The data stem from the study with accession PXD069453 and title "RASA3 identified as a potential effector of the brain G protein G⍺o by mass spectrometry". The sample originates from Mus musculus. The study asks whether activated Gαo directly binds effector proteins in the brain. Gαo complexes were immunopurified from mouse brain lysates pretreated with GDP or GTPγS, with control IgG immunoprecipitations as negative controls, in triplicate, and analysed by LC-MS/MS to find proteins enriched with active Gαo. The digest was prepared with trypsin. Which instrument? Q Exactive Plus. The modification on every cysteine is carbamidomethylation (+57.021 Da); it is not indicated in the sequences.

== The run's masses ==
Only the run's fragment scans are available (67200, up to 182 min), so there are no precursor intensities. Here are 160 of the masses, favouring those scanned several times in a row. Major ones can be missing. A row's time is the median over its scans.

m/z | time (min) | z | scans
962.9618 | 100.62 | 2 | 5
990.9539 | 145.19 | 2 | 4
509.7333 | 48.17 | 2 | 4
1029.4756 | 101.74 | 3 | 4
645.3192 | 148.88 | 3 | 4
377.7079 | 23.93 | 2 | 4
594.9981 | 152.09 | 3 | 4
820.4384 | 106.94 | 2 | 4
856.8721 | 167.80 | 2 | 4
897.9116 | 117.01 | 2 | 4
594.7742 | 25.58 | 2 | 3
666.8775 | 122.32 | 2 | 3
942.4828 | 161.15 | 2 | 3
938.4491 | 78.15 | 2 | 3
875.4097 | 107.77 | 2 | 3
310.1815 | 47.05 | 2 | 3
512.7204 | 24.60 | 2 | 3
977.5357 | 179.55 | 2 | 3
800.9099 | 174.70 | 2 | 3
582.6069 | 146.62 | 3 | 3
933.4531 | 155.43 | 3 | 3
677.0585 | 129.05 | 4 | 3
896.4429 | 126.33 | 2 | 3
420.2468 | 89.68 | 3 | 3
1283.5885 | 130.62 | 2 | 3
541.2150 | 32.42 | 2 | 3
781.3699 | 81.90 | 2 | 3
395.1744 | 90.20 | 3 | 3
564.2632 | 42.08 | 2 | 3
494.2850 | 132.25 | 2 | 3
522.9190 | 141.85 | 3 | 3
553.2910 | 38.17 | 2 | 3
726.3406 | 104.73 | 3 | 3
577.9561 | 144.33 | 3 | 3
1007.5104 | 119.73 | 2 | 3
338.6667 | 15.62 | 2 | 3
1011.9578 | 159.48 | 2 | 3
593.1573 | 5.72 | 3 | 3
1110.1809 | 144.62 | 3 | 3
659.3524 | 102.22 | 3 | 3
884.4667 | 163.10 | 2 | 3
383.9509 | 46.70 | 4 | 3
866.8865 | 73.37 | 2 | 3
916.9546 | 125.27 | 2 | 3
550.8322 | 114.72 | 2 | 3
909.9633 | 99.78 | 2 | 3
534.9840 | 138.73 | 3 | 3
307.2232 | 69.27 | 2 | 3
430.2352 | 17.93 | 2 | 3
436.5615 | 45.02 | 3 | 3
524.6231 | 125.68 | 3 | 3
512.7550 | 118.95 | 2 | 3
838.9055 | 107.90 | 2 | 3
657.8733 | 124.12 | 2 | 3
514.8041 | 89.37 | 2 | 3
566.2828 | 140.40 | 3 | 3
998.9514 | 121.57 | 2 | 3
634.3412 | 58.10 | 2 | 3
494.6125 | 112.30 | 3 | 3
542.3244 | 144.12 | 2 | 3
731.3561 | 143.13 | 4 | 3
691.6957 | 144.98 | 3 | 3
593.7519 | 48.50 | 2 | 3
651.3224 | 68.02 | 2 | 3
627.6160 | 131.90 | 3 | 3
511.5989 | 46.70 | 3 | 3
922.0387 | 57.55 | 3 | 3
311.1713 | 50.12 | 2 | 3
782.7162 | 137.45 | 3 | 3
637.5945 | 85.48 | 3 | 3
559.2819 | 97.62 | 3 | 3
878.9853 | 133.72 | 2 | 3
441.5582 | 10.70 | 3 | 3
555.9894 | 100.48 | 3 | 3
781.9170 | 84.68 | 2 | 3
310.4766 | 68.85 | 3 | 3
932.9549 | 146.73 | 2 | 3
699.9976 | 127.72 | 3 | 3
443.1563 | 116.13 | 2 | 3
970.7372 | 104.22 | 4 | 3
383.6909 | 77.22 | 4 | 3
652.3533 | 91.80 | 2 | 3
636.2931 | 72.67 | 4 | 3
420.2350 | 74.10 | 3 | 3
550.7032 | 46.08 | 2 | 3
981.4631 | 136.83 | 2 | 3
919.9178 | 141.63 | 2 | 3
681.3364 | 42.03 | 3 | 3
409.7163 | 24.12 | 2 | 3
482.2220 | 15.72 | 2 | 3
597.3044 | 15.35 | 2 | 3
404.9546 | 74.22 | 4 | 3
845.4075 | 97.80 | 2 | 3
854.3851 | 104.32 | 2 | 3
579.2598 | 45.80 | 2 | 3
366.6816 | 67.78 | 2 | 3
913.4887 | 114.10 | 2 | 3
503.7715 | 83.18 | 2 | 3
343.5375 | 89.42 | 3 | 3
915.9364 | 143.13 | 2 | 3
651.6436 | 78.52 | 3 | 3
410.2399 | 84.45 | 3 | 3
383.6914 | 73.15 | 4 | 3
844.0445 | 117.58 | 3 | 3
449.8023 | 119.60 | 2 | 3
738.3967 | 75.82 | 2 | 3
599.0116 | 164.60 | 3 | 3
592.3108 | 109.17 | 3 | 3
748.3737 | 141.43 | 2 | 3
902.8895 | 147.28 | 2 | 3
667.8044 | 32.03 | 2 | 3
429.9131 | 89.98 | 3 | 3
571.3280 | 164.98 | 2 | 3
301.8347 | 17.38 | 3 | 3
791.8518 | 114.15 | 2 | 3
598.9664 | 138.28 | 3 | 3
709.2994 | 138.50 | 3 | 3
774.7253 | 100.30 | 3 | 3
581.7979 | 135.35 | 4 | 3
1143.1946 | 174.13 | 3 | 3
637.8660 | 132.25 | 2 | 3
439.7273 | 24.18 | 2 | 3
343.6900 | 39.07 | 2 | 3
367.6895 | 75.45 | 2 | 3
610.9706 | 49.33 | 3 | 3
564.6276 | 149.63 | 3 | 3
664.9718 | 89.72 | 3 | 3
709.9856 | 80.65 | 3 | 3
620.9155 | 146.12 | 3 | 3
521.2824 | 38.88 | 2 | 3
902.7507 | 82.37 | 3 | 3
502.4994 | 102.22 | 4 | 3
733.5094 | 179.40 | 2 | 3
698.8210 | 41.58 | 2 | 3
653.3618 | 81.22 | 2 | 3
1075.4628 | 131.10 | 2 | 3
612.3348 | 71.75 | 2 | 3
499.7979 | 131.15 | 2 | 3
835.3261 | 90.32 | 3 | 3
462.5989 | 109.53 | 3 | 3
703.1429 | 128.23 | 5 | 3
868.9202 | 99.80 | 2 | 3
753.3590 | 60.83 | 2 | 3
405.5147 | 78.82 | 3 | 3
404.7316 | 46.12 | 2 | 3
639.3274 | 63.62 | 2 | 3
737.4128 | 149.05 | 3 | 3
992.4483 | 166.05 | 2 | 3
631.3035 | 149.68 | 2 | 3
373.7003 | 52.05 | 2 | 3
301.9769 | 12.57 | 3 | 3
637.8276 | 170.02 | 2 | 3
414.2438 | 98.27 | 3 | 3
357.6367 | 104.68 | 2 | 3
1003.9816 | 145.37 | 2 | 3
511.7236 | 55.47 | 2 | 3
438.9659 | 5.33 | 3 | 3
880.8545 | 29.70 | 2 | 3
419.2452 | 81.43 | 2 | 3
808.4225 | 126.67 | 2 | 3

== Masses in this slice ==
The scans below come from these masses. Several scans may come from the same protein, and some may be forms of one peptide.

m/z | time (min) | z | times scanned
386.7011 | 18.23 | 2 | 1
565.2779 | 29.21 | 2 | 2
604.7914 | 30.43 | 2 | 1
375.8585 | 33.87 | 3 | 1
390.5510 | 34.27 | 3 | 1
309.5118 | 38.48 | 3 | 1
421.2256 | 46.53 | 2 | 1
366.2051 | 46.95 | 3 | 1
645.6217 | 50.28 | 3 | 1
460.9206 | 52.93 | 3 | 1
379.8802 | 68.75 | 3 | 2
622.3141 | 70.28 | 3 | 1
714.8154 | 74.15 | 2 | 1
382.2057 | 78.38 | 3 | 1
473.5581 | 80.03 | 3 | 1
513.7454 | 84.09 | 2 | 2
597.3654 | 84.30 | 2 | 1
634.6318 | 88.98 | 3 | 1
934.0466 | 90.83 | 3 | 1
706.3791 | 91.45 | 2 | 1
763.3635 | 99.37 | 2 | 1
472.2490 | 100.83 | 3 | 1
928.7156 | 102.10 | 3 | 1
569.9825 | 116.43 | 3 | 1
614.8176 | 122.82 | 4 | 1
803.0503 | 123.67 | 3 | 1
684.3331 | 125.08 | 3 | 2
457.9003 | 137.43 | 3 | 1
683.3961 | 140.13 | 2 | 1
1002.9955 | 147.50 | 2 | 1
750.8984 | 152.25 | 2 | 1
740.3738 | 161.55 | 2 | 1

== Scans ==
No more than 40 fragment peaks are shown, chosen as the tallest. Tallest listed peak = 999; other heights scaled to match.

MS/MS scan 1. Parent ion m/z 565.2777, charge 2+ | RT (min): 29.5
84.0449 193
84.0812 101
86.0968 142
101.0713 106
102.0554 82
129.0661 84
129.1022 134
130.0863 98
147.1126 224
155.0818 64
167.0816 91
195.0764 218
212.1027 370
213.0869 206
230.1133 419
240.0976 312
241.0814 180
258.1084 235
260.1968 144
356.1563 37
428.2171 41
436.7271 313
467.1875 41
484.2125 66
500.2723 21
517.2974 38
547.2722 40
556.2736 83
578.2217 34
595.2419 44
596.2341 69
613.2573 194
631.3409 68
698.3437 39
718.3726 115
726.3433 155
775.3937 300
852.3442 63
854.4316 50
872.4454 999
Peak annotations:
- y1, 147.1126
- y2, 260.1968
- y4, 517.2974
- y5, 631.3409
- y6, 718.3726
- y7, 775.3937
- y8, 872.4454
- y8++, 436.7271
- b2, 258.1084
- b6, 613.2573
- y1-H2O, 129.1022
- y1-NH3, 130.0863
- y4-NH3, 500.2723
- y8-H2O, 854.4316
- y8-NH3++, 428.2171
- b2-H2O, 240.0976
- b2-NH3, 241.0814
- b6-H2O, 595.2419
- b6-NH3, 596.2341
- b8-H2O, 852.3442
- a1, 101.0713
- a2, 230.1133
- p-H2O++, 556.2736
- int PG, 155.0818
- int PGSN, 356.1563
- int PGSNQ, 484.2125
- imm. E-H2O, 84.0449
- imm. K-NH3, 84.0812
- imm. L/I, 86.0968
- imm. E, 102.0554
Possible sequences:
1. QEPGSNQEIK, probability 99%

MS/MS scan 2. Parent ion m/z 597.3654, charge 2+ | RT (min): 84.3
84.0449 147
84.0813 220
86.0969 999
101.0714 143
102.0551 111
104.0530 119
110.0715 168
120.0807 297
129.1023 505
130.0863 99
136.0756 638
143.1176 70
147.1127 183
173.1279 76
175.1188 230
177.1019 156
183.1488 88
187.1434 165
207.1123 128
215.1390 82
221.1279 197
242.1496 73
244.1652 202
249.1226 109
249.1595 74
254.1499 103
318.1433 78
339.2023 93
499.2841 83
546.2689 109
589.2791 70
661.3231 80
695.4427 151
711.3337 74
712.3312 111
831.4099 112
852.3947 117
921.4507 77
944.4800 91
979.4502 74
Peak annotations:
- y1, 147.1127
- y2, 244.1652
- y6, 695.4427
- b3, 242.1496
- b5, 499.2841
- y1-H2O, 129.1023
- y1-NH3, 130.0863
- a2, 101.0714
- int PIQ, 339.2023
- imm. E-H2O, 84.0449
- imm. K-NH3, 84.0813
- imm. L/I, 86.0969
- imm. E, 102.0551
Possible sequences:
1. GALKEPIQLPK, probability 90%

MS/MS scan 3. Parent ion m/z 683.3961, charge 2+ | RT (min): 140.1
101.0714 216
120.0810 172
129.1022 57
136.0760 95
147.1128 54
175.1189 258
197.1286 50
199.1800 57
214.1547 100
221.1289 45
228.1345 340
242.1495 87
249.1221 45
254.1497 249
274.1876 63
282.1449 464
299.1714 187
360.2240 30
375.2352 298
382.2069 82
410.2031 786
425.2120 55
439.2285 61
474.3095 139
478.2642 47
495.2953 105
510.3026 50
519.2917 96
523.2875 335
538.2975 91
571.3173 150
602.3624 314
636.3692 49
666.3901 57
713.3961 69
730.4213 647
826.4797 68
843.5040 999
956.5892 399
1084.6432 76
Peak annotations:
- y1, 175.1189
- y2, 274.1876
- y3, 375.2352
- y5, 602.3624
- y6, 730.4213
- y7, 843.5040
- y8, 956.5892
- y9, 1084.6432
- b3, 282.1449
- b4, 410.2031
- b5, 523.2875
- b6, 636.3692
- y6-NH3, 713.3961
- y7-NH3, 826.4797
- a3, 254.1497
- a4, 382.2069
- a5, 495.2953
- int QI-CO, 214.1547
- int VQ, 228.1345
- int QI, 242.1495
- int AVQ, 299.1714
- imm. Q, 101.0714
Possible sequences:
1. [Gln->pyro-Glu]-QAVQILQQVTVR, probability 99%

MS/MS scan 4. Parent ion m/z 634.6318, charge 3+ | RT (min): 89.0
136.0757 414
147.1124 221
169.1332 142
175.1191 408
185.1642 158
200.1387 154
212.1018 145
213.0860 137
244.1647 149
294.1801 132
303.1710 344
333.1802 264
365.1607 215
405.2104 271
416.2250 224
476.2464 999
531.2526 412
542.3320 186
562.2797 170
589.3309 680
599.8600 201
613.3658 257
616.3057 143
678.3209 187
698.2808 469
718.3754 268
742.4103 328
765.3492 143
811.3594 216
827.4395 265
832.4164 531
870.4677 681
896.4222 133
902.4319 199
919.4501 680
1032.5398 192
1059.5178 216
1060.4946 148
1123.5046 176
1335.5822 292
Peak annotations: -
Possible sequences: unknown

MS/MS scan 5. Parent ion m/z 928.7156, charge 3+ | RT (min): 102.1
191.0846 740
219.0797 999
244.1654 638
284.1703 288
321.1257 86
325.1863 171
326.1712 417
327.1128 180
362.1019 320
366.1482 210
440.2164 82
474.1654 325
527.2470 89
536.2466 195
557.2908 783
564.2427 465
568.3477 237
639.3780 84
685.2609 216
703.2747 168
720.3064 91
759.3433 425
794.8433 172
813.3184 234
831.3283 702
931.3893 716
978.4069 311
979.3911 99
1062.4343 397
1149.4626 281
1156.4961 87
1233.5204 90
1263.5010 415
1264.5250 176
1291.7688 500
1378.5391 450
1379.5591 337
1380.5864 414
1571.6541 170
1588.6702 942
Peak annotations:
- y2, 284.1703
- y4, 557.2908
- y6, 759.3433
- y8, 931.3893
- y9, 1062.4343
- y10, 1149.4626
- y11, 1263.5010
- y12, 1378.5391
- y14, 1588.6702
- y14++, 794.8433
- b2, 219.0797
- b3, 366.1482
- y14-NH3, 1571.6541
- a2, 191.0846
- int PLD, 326.1712
- int PLDN, 440.2164
- int PSCE, 474.1654
- int PLDNS, 527.2470
Possible sequences:
1. SMFPSCEGTAQPLDNSMGDSDCLHK, probability 90%

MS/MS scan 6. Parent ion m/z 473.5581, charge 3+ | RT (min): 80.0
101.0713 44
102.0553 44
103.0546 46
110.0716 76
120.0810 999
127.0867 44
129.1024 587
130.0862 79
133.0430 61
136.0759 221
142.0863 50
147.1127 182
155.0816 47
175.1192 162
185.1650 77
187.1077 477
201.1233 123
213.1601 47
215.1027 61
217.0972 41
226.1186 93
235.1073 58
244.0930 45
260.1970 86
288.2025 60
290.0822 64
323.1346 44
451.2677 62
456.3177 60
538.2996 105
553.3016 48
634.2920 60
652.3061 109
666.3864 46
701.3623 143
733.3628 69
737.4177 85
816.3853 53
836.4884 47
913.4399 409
Peak annotations:
- y1, 175.1192
- y2, 288.2025
- y3, 451.2677
- y4, 538.2996
- y5, 701.3623
- y6, 816.3853
- y7, 913.4399
- a2, 235.1073
- imm. F, 120.0810
- imm. Y, 136.0759
Possible sequences:
1. FDDKPDYSYLR, probability 99%

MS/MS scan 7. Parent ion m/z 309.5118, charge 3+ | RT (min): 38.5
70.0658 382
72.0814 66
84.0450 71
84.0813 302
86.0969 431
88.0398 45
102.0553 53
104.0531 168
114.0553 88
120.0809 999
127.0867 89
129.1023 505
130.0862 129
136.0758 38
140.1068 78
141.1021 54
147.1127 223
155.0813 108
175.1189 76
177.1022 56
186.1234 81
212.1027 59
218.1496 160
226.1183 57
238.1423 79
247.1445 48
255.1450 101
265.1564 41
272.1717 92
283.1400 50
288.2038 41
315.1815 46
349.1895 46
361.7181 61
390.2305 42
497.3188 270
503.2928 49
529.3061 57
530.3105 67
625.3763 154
Peak annotations:
- y1, 175.1189
- y2, 272.1717
- y4, 497.3188
- y6, 625.3763
- y7++, 361.7181
- y8++, 390.2305
- y2-NH3, 255.1450
- a2, 177.1022
- int GP-CO, 127.0867
- int GP, 155.0813
- int GPG, 212.1027
- int PGA, 226.1183
- int GPGA, 283.1400
- imm. P, 70.0658
- imm. K-NH3, 84.0813
- imm. F, 120.0809
Possible sequences:
1. FGPGAPKPR, probability 99%

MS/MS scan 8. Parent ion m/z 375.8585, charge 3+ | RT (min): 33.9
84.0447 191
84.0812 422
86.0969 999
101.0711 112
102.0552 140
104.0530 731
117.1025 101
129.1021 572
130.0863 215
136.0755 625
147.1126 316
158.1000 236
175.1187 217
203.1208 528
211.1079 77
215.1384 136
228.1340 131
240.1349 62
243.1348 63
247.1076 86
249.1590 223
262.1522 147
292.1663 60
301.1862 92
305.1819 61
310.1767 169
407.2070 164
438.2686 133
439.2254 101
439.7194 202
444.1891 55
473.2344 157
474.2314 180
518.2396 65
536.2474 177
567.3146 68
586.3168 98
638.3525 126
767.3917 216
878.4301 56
Peak annotations:
- y1, 147.1126
- y2, 310.1767
- y3, 438.2686
- y4, 567.3146
- y5, 638.3525
- y6, 767.3917
- y1-H2O, 129.1021
- y1-NH3, 130.0863
- y2-H2O, 292.1663
- y7-NH3, 878.4301
- y7-H2O++, 439.2254
- y7-NH3++, 439.7194
- a2, 203.1208
- int VQ, 228.1340
- imm. E-H2O, 84.0447
- imm. K-NH3, 84.0812
- imm. Q, 101.0711
- imm. E, 102.0552
- imm. M, 104.0530
- imm. Y, 136.0755
Possible sequences:
1. MVQEAEKYK, probability 99%

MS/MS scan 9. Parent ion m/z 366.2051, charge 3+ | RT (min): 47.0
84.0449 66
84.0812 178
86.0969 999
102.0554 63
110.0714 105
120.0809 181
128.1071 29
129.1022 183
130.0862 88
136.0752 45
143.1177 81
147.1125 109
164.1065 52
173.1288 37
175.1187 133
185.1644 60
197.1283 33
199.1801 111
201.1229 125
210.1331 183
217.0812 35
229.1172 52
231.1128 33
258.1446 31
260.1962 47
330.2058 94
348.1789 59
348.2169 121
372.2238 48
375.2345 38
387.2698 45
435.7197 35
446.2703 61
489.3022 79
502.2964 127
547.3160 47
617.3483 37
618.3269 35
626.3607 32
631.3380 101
Peak annotations:
- y1, 147.1125
- y2, 260.1962
- y4, 489.3022
- y5, 626.3607
- y7++, 435.7197
- y1-H2O, 129.1022
- y1-NH3, 130.0862
- a2, 199.1801
- imm. E-H2O, 84.0449
- imm. K-NH3, 84.0812
- imm. L/I, 86.0969
- imm. E, 102.0554
- imm. H, 110.0714
Possible sequences:
1. LIDEHTQLK, probability 99%

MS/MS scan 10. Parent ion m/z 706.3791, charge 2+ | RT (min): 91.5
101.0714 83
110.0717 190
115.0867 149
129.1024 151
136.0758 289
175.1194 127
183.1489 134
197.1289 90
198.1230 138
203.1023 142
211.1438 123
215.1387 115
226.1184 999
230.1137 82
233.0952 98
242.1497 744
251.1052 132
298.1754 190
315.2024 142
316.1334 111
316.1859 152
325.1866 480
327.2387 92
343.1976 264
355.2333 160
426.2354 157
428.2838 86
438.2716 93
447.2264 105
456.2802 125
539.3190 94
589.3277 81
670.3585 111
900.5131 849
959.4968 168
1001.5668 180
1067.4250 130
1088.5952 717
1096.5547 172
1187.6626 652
Peak annotations: -
Possible sequences: none found

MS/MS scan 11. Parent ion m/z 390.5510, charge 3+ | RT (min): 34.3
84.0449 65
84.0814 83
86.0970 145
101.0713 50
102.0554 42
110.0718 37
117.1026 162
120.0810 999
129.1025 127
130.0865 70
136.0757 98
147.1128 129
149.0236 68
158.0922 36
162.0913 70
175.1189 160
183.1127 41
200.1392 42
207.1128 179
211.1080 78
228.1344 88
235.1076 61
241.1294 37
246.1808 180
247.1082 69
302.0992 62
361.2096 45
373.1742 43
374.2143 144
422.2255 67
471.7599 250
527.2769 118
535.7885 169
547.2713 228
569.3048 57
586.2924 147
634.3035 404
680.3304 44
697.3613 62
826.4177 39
Peak annotations:
- y1, 175.1189
- y3, 374.2143
- y5, 586.2924
- y7++, 422.2255
- y8++, 471.7599
- y9++, 535.7885
- b2, 228.1344
- y1-NH3, 158.0922
- y7-NH3, 826.4177
- y9-NH3++, 527.2769
- b2-NH3, 211.1080
- a2, 200.1392
- imm. Q-NH3, 84.0449
- imm. Q, 101.0713
Possible sequences:
1. VQVTRPDQAR, probability 99%

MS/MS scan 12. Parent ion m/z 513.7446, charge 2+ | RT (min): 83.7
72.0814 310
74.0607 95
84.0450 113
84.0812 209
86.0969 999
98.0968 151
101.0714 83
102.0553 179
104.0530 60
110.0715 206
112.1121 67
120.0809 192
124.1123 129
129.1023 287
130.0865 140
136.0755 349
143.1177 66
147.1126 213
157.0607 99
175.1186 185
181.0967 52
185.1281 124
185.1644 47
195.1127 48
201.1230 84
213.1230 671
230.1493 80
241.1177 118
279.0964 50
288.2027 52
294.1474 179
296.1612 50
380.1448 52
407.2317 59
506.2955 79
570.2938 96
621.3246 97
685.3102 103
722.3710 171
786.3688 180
Peak annotations: -
Possible sequences: no confident match

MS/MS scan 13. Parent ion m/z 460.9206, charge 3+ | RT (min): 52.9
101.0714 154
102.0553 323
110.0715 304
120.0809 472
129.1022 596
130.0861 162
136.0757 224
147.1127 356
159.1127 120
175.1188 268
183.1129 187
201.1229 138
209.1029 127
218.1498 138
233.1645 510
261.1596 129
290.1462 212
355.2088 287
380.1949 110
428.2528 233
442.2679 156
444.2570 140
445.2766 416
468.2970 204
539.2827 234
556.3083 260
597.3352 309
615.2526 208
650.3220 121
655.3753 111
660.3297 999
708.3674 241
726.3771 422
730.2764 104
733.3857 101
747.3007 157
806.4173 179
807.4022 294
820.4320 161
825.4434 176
Peak annotations: -
Possible sequences: none found

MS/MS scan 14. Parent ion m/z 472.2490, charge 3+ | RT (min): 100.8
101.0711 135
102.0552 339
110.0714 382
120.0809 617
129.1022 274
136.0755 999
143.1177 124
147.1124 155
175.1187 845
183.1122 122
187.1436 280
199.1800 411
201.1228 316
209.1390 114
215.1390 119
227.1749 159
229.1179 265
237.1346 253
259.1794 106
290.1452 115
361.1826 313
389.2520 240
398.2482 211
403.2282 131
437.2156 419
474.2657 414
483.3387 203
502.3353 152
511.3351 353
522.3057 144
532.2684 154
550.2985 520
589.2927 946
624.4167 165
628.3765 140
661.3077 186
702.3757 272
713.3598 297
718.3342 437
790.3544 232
Peak annotations:
- y1, 175.1187
- y2, 290.1452
- y3, 361.1826
- y4, 474.2657
- y5, 589.2927
- y6, 702.3757
- b2, 237.1346
- b4, 437.2156
- b5, 550.2985
- b6, 713.3598
- a2, 209.1390
- a5, 522.3057
- int VE-CO, 201.1228
- int VE, 229.1179
- imm. E, 102.0552
- imm. H, 110.0714
- imm. Y, 136.0755
Possible sequences:
1. HVEAIYIDIADR, probability 99%

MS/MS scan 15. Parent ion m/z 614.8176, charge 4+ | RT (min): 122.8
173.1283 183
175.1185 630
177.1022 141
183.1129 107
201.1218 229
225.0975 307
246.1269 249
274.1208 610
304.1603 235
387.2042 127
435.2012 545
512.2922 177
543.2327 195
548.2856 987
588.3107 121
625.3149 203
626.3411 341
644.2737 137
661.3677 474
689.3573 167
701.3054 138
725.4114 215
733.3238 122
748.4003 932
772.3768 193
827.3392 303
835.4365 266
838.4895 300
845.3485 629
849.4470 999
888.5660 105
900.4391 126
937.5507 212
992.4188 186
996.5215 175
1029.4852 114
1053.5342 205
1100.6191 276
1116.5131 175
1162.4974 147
Peak annotations:
- y1, 175.1185
- y4, 512.2922
- y5, 626.3411
- y6, 725.4114
- y7, 838.4895
- y8, 937.5507
- y9, 1100.6191
- y14++, 835.4365
- b2, 274.1208
- b3, 387.2042
- a2, 246.1269
- int PSTFHY, 733.3238
Possible sequences:
1. ICLAQNSPSTFHYVLVNSLHR, probability 99%

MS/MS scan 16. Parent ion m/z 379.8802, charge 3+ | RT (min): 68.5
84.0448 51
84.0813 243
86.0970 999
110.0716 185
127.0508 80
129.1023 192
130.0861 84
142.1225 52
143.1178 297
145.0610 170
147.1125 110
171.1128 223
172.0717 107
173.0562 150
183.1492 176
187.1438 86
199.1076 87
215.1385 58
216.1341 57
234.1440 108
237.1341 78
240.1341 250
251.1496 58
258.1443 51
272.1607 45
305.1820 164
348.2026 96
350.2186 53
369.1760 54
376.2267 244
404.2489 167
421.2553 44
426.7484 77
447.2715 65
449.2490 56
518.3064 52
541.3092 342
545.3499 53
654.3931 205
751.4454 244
Peak annotations:
- y1, 147.1125
- y4, 404.2489
- y7, 751.4454
- y7++, 376.2267
- y7+++, 251.1496
- y8++, 426.7484
- y1-H2O, 129.1023
- y1-NH3, 130.0861
- imm. E-H2O, 84.0448
- imm. K-NH3, 84.0813
- imm. L/I, 86.0970
Possible sequences:
1. ERTVTFLSGK, probability 35%

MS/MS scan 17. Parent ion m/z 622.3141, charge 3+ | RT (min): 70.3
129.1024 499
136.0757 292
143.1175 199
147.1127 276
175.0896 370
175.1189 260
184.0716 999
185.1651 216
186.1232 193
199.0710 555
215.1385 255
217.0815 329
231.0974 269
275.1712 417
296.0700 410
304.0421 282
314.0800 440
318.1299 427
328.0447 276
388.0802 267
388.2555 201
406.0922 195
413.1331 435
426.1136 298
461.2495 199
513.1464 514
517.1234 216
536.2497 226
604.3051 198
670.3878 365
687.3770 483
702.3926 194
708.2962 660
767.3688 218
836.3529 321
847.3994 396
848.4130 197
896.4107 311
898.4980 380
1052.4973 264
Peak annotations:
- y1, 175.1189
- y4, 536.2497
- y6, 708.2962
- y7, 836.3529
Possible sequences:
1. KIKGGSVVEMQGDEMTR, probability 90%

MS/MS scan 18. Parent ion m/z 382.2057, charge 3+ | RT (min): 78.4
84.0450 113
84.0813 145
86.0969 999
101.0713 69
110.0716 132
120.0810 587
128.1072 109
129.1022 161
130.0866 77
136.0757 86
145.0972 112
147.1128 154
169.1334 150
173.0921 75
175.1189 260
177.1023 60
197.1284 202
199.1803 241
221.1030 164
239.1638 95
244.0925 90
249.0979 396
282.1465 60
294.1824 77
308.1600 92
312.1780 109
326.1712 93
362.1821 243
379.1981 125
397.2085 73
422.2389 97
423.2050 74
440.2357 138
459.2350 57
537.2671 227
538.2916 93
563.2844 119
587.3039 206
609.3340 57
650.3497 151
Peak annotations:
- y1, 175.1189
- y2, 312.1780
- y3, 440.2357
- y4, 587.3039
- b2, 249.0979
- b3, 362.1821
- b4, 459.2350
- y3-NH3, 423.2050
- a1, 84.0450
- a2, 221.1030
- int PV-CO, 169.1334
- int PV, 197.1284
- imm. L/I, 86.0969
- imm. Q, 101.0713
- imm. H, 110.0716
- imm. F, 120.0810
Possible sequences:
1. [Gln->pyro-Glu]-QHLPVFQHR, probability 99%

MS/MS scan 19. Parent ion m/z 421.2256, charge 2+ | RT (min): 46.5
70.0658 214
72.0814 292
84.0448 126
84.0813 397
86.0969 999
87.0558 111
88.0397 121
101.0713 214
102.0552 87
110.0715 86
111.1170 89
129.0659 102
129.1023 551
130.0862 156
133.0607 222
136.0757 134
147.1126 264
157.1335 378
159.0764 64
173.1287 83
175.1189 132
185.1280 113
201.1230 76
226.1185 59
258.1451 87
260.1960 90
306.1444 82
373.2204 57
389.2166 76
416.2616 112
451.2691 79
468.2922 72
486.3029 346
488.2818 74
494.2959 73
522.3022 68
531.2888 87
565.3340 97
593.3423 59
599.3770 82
Peak annotations:
- y1, 147.1126
- y3, 389.2166
- y4, 488.2818
- y1-H2O, 129.1023
- y1-NH3, 130.0862
- y2-NH3, 258.1451
- a1, 84.0448
- imm. V, 72.0814
- imm. K-NH3, 84.0813
- imm. L/I, 86.0969
- imm. N, 87.0558
- imm. Q, 101.0713
- imm. E, 102.0552
Possible sequences:
1. [Gln->pyro-Glu]-QELVNQK, probability 95%

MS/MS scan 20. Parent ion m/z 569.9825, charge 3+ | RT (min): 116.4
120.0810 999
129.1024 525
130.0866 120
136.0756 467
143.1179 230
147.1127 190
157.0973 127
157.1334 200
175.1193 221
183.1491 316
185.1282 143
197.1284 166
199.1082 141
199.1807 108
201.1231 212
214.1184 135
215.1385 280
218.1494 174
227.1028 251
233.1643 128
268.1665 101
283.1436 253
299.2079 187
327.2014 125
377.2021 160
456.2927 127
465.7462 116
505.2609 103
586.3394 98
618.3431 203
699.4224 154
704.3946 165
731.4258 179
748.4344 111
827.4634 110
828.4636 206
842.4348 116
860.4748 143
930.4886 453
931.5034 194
Peak annotations:
- y1, 147.1127
- y3, 377.2021
- y4, 505.2609
- y5, 618.3431
- y6, 731.4258
- y7, 860.4748
- y8, 931.5034
- b2++, 129.1024
- y1-NH3, 130.0866
- imm. F, 120.0810
Possible sequences:
1. KKEFIMAELLQTEK, probability 99%

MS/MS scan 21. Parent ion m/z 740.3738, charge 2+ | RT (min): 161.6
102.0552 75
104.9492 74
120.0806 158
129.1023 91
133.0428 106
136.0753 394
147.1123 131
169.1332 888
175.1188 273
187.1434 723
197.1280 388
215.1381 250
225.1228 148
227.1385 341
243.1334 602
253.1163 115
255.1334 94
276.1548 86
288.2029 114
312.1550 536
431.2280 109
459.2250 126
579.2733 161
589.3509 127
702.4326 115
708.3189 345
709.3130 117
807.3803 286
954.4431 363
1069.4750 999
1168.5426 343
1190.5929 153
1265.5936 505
Peak annotations:
- y1, 175.1188
- y4, 579.2733
- y5, 708.3189
- y6, 807.3803
- y7, 954.4431
- y8, 1069.4750
- y9, 1168.5426
- y10, 1265.5936
- b2, 215.1381
- b2-H2O, 197.1280
- a2, 187.1434
- int PVD, 312.1550
- int PVDF, 459.2250
- imm. E, 102.0552
- imm. F, 120.0806
- imm. C(cam), 133.0428
Possible sequences:
1. TLPVDFVECLMR, probability 99%

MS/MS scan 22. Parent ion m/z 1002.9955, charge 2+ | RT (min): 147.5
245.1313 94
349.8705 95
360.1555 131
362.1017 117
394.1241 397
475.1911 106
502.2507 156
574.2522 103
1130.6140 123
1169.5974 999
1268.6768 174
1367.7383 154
Peak annotations:
- y4, 502.2507
- y10, 1169.5974
- y11, 1268.6768
- y12, 1367.7383
- b3, 394.1241
- int ML, 245.1313
- int DML, 360.1555
- int DDM, 362.1017
Possible sequences:
1. YDDMLVVPIIENTPEEK, probability 90%

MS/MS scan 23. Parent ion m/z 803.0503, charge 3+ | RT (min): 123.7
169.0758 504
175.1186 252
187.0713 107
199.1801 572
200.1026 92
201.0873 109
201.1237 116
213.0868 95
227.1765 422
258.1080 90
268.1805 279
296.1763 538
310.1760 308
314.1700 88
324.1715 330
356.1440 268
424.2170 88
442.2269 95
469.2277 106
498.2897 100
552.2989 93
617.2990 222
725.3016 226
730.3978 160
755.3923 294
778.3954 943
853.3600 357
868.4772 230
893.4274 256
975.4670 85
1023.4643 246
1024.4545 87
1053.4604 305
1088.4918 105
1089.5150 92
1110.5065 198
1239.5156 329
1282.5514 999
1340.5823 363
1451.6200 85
Peak annotations:
- y2, 310.1760
- y4, 552.2989
- y6, 778.3954
- y7, 893.4274
- y8, 1053.4604
- y10, 1239.5156
- y11, 1340.5823
- b2, 227.1765
- b5, 498.2897
- b7, 755.3923
- b8, 868.4772
- y12-NH3, 1451.6200
- a2, 199.1801
- int GE, 187.0713
- int AQ, 200.1026
- int EA, 201.0873
- int DP, 213.0868
- int EQ, 258.1080
- int LEA, 314.1700
- int PEE, 356.1440
- int AEQL, 442.2269
- int PEEI, 469.2277
Possible sequences:
1. LLEAAEQLAQTGECDPEEIYK, probability 99%

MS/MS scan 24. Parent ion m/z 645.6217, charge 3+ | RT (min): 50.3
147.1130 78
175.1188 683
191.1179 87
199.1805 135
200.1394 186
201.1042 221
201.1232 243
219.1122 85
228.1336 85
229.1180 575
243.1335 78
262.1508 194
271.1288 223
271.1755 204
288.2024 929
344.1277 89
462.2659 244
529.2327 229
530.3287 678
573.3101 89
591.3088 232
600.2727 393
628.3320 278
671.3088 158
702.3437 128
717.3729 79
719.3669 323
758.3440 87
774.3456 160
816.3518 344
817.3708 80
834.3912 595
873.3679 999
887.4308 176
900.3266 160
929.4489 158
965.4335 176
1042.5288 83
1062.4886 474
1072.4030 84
Peak annotations:
- y1, 175.1188
- y2, 262.1508
- y4, 462.2659
- y5, 591.3088
- y6, 719.3669
- y7, 834.3912
- y8, 965.4335
- y9, 1062.4886
- b4, 529.2327
- b5, 600.2727
- b6, 671.3088
- b7, 758.3440
- b8, 873.3679
- y6-NH3, 702.3437
- y7-NH3, 817.3708
- int TV, 201.1232
- int DPM, 344.1277
Possible sequences:
1. RDEQAASDPMDQETVSR, probability 99%

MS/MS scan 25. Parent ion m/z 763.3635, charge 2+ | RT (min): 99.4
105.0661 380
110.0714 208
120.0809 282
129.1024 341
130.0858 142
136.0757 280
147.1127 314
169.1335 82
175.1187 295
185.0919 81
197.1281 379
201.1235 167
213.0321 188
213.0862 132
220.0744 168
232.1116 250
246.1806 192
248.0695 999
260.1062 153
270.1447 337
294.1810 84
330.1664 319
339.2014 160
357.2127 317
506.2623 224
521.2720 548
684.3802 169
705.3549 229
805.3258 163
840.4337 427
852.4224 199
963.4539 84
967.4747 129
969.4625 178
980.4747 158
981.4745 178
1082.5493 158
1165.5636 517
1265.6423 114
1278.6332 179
Peak annotations:
- y1, 147.1127
- y2, 246.1806
- y4, 506.2623
- y6, 705.3549
- y7, 852.4224
- y8, 980.4747
- y10, 1165.5636
- y11, 1278.6332
- b2, 248.0695
- y1-H2O, 129.1024
- y1-NH3, 130.0858
- y3-H2O, 357.2127
- y8-NH3, 963.4539
- a2, 220.0744
- int QM-CO, 232.1116
- int QM, 260.1062
- imm. F, 120.0809
- y8 iso1, 981.4745
Possible sequences:
1. SCIGQQFAQMEVK, probability 99%

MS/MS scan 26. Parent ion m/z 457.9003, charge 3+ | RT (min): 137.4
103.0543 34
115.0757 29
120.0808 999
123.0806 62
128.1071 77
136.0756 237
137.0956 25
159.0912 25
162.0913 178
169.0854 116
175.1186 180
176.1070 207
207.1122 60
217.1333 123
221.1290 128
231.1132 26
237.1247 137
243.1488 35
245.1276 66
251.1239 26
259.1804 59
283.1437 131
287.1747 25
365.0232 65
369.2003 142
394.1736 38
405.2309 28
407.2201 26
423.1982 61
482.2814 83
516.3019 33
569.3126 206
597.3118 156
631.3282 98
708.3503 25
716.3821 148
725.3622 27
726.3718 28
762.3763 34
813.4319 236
Peak annotations:
- y1, 175.1186
- y3, 369.2003
- y4, 482.2814
- y5, 569.3126
- y6, 716.3821
- y7, 813.4319
- y7++, 407.2201
- b2-H2O, 231.1132
- b3-H2O, 394.1736
- a2, 221.1290
- int FP-CO, 217.1333
- int FP, 245.1276
- imm. F, 120.0808
- imm. Y, 136.0756
Possible sequences:
1. FTYFPFSLGHR, probability 99%

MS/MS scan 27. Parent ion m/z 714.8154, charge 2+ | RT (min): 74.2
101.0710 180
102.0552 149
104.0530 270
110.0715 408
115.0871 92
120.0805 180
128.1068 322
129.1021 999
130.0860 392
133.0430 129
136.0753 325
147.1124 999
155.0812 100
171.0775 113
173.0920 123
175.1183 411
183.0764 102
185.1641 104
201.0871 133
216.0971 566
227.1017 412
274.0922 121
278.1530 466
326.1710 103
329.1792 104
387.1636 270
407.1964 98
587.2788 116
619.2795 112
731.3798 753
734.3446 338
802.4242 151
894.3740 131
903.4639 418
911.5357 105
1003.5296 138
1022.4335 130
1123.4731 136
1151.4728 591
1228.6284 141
Peak annotations:
- y1, 147.1124
- y2, 278.1530
- y3, 407.1964
- b3, 387.1636
- b5, 587.2788
- b6, 734.3446
- b7, 894.3740
- b8, 1022.4335
- b9, 1151.4728
- y1-H2O, 129.1021
- y1-NH3, 130.0860
- imm. Q, 101.0710
- imm. E, 102.0552
- imm. M, 104.0530
- imm. F, 120.0805
- imm. C(cam), 133.0430
Possible sequences:
1. RDDLSFCQEMK, probability 99%

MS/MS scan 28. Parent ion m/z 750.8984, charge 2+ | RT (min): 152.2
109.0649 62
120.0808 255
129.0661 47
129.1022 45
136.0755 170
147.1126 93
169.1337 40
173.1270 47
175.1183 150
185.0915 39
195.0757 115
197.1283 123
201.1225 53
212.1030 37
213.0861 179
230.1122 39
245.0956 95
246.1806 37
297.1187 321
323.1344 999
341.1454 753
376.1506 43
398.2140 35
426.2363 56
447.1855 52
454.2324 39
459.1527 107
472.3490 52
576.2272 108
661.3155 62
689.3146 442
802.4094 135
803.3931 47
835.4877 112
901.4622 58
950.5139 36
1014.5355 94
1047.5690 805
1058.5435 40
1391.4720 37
Peak annotations:
- y1, 147.1126
- y2, 246.1806
- y4, 472.3490
- y7, 835.4877
- y8, 950.5139
- y9, 1047.5690
- b2, 213.0861
- b3, 341.1454
- b4, 454.2324
- y1-H2O, 129.1022
- b2-H2O, 195.0757
- b3-H2O, 323.1344
- a2, 185.0915
- a4, 426.2363
- int TQ-H2O, 212.1030
- int TQ, 230.1122
- int PDY, 376.1506
- int PDYA, 447.1855
- int PDYAE, 576.2272
- int PDYAEL, 689.3146
- imm. Y, 136.0755
Possible sequences:
1. [Gln->pyro-Glu]-QTQIPDYAELIVK, probability 99%

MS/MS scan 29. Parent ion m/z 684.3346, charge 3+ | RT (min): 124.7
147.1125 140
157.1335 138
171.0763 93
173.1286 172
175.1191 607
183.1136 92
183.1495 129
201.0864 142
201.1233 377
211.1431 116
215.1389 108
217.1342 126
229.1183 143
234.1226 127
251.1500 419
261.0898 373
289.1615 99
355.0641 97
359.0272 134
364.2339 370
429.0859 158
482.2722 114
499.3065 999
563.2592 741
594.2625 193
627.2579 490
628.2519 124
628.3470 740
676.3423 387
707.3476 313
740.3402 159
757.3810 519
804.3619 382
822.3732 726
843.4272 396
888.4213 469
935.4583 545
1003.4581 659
Peak annotations:
- y1, 175.1191
- y2, 289.1615
- y5, 628.3470
- y6, 757.3810
- y7, 888.4213
- y8, 1003.4581
- b5, 594.2625
- b6, 707.3476
- b7, 822.3732
- b8, 935.4583
- y4-NH3, 482.2722
- b7-H2O, 804.3619
- int PI-CO, 183.1495
- int LD-CO, 201.1233
- int PI, 211.1431
- int LD, 229.1183
- int ME, 261.0898
Possible sequences:
1. EHQQALDILDMEEPINR, probability 99%

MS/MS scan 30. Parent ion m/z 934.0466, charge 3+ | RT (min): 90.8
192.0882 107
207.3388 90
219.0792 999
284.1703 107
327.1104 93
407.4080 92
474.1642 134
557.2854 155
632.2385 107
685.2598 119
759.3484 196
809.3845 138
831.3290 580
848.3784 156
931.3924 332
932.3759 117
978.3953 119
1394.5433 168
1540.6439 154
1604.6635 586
Compared with scan 5, this peptide measures about 15.99 Da heavier. Shared peaks include that scan's b2, y2, y4, y6 and y8. Shifted by that mass: scan 5's y14 to 1604.6635.
Peak annotations:
- y2, 284.1703
- y4, 557.2854
- y6, 759.3484
- y8, 931.3924
- y14, 1604.6635
- b2, 219.0792
- int PSCE, 474.1642
Possible sequences:
1. SMFPSCEGTAQPLDNSM[Oxidation]GDSDCLHK, probability 90%

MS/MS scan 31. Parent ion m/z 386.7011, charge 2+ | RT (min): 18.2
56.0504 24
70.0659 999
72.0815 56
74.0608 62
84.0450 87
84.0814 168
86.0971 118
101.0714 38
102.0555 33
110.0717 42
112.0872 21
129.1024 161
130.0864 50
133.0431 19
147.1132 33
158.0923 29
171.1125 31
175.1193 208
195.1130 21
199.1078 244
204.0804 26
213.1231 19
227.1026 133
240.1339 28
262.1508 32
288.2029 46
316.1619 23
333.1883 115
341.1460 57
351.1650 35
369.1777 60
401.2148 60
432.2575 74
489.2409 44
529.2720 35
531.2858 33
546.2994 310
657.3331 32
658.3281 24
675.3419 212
Peak annotations:
- y1, 175.1193
- y2, 262.1508
- y3, 333.1883
- y4, 432.2575
- y5, 546.2994
- y6, 675.3419
- b2, 227.1026
- b3, 341.1460
- y1-NH3, 158.0923
- y3-NH3, 316.1619
- y5-NH3, 529.2720
- y6-H2O, 657.3331
- a2, 199.1078
- int VA, 171.1125
- imm. P, 70.0659
- imm. V, 72.0815
- imm. E-H2O, 84.0450
- imm. E, 102.0555
- imm. R-NH3, 112.0872
Possible sequences:
1. PENVASR, probability 99%

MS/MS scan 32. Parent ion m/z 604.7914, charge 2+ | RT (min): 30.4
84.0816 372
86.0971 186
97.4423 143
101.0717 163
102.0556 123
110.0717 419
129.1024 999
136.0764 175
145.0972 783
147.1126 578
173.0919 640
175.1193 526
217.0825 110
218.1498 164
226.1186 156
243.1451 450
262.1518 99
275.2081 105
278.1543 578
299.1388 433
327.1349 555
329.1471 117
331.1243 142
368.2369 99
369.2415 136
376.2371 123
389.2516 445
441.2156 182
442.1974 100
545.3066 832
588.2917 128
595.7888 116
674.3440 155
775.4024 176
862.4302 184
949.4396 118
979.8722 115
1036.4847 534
Peak annotations:
- y1, 175.1193
- y2, 262.1518
- y5, 545.3066
- y6, 674.3440
- y7, 775.4024
- y8, 862.4302
- y10, 1036.4847
- b2, 173.0919
- b4-H2O, 329.1471
- a2, 145.0972
- p-H2O++, 595.7888
- imm. E, 102.0556
Possible sequences:
1. TASSSTEPSVSR, probability 99%

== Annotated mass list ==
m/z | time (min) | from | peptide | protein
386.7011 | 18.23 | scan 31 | PENVASR | Cct4
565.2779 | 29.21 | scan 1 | QEPGSNQEIK | Gpx4
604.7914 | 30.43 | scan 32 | TASSSTEPSVSR | Osbpl6
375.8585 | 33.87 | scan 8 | MVQEAEKYK | Hspa8
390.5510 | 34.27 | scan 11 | VQVTRPDQAR | Cnr1
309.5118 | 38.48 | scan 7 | FGPGAPKPR | Cyp46a1
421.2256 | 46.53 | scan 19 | [Gln->pyro-Glu]-QELVNQK | Pitpna
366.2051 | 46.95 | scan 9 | LIDEHTQLK | Kalrn
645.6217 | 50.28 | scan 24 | RDEQAASDPMDQETVSR | Mon2
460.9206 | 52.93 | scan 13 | no label | -
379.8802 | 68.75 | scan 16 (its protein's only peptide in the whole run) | ERTVTFLSGK (only a guess) | Nr1d2, if the peptide is right (rests on one peptide)
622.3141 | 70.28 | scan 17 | KIKGGSVVEMQGDEMTR | a variant or close relative of Idh1
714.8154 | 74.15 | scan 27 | RDDLSFCQEMK | Nf1
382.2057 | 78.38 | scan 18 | [Gln->pyro-Glu]-QHLPVFQHR | Nit1
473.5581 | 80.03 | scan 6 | FDDKPDYSYLR | Csnk1e (or a close relative)
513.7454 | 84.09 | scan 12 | no label | -
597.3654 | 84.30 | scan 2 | GALKEPIQLPK | Kalrn
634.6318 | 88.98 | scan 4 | no label | -
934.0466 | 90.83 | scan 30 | SMFPSCEGTAQPLDNSM[Oxidation]GDSDCLHK | Cnr1
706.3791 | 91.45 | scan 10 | no label | -
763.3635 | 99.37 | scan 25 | SCIGQQFAQMEVK | Cyp46a1
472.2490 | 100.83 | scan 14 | HVEAIYIDIADR | Pitpna
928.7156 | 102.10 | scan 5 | SMFPSCEGTAQPLDNSMGDSDCLHK | Cnr1
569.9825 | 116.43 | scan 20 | KKEFIMAELLQTEK | Kalrn
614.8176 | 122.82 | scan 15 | ICLAQNSPSTFHYVLVNSLHR | Nf1
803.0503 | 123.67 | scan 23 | LLEAAEQLAQTGECDPEEIYK | Kalrn
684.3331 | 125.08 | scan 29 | EHQQALDILDMEEPINR | Cdc16
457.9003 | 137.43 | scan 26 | FTYFPFSLGHR | Cyp46a1
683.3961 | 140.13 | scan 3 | [Gln->pyro-Glu]-QAVQILQQVTVR | Sh3gl2
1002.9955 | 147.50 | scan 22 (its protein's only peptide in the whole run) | YDDMLVVPIIENTPEEK | Apip (rests on one peptide)
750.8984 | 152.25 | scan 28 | [Gln->pyro-Glu]-QTQIPDYAELIVK | Nf1
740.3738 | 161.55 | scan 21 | TLPVDFVECLMR | Fmnl2 (or a close relative)

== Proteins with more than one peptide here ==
- Scans 2, 9, 20 and 23: 4 peptides of Kalirin (Kalrn, A2CG49). These scans cover residues 208-216, 579-599, 1254-1267 and 1561-1571 of its 2964 residues.
- Scans 5, 11 and 30: 2 peptides of Cannabinoid receptor 1 (Cnr1, P47746). These scans cover residues 328-337 and 411-435 of its 473 residues.
- Scans 7, 25 and 26: 3 peptides of Cholesterol 24-hydroxylase (Cyp46a1, Q9WVK8). These scans cover residues 416-448 of its 500 residues.
- Scans 14 and 19: 2 peptides of Phosphatidylinositol transfer protein alpha isoform (Pitpna, P53810). These scans cover residues 136-147 and 180-186 of its 271 residues.
- Scans 15, 27 and 28: 3 peptides of Neurofibromin (Nf1, Q04690). These scans cover residues 396-416, 1028-1038 and 2723-2735 of its 2841 residues.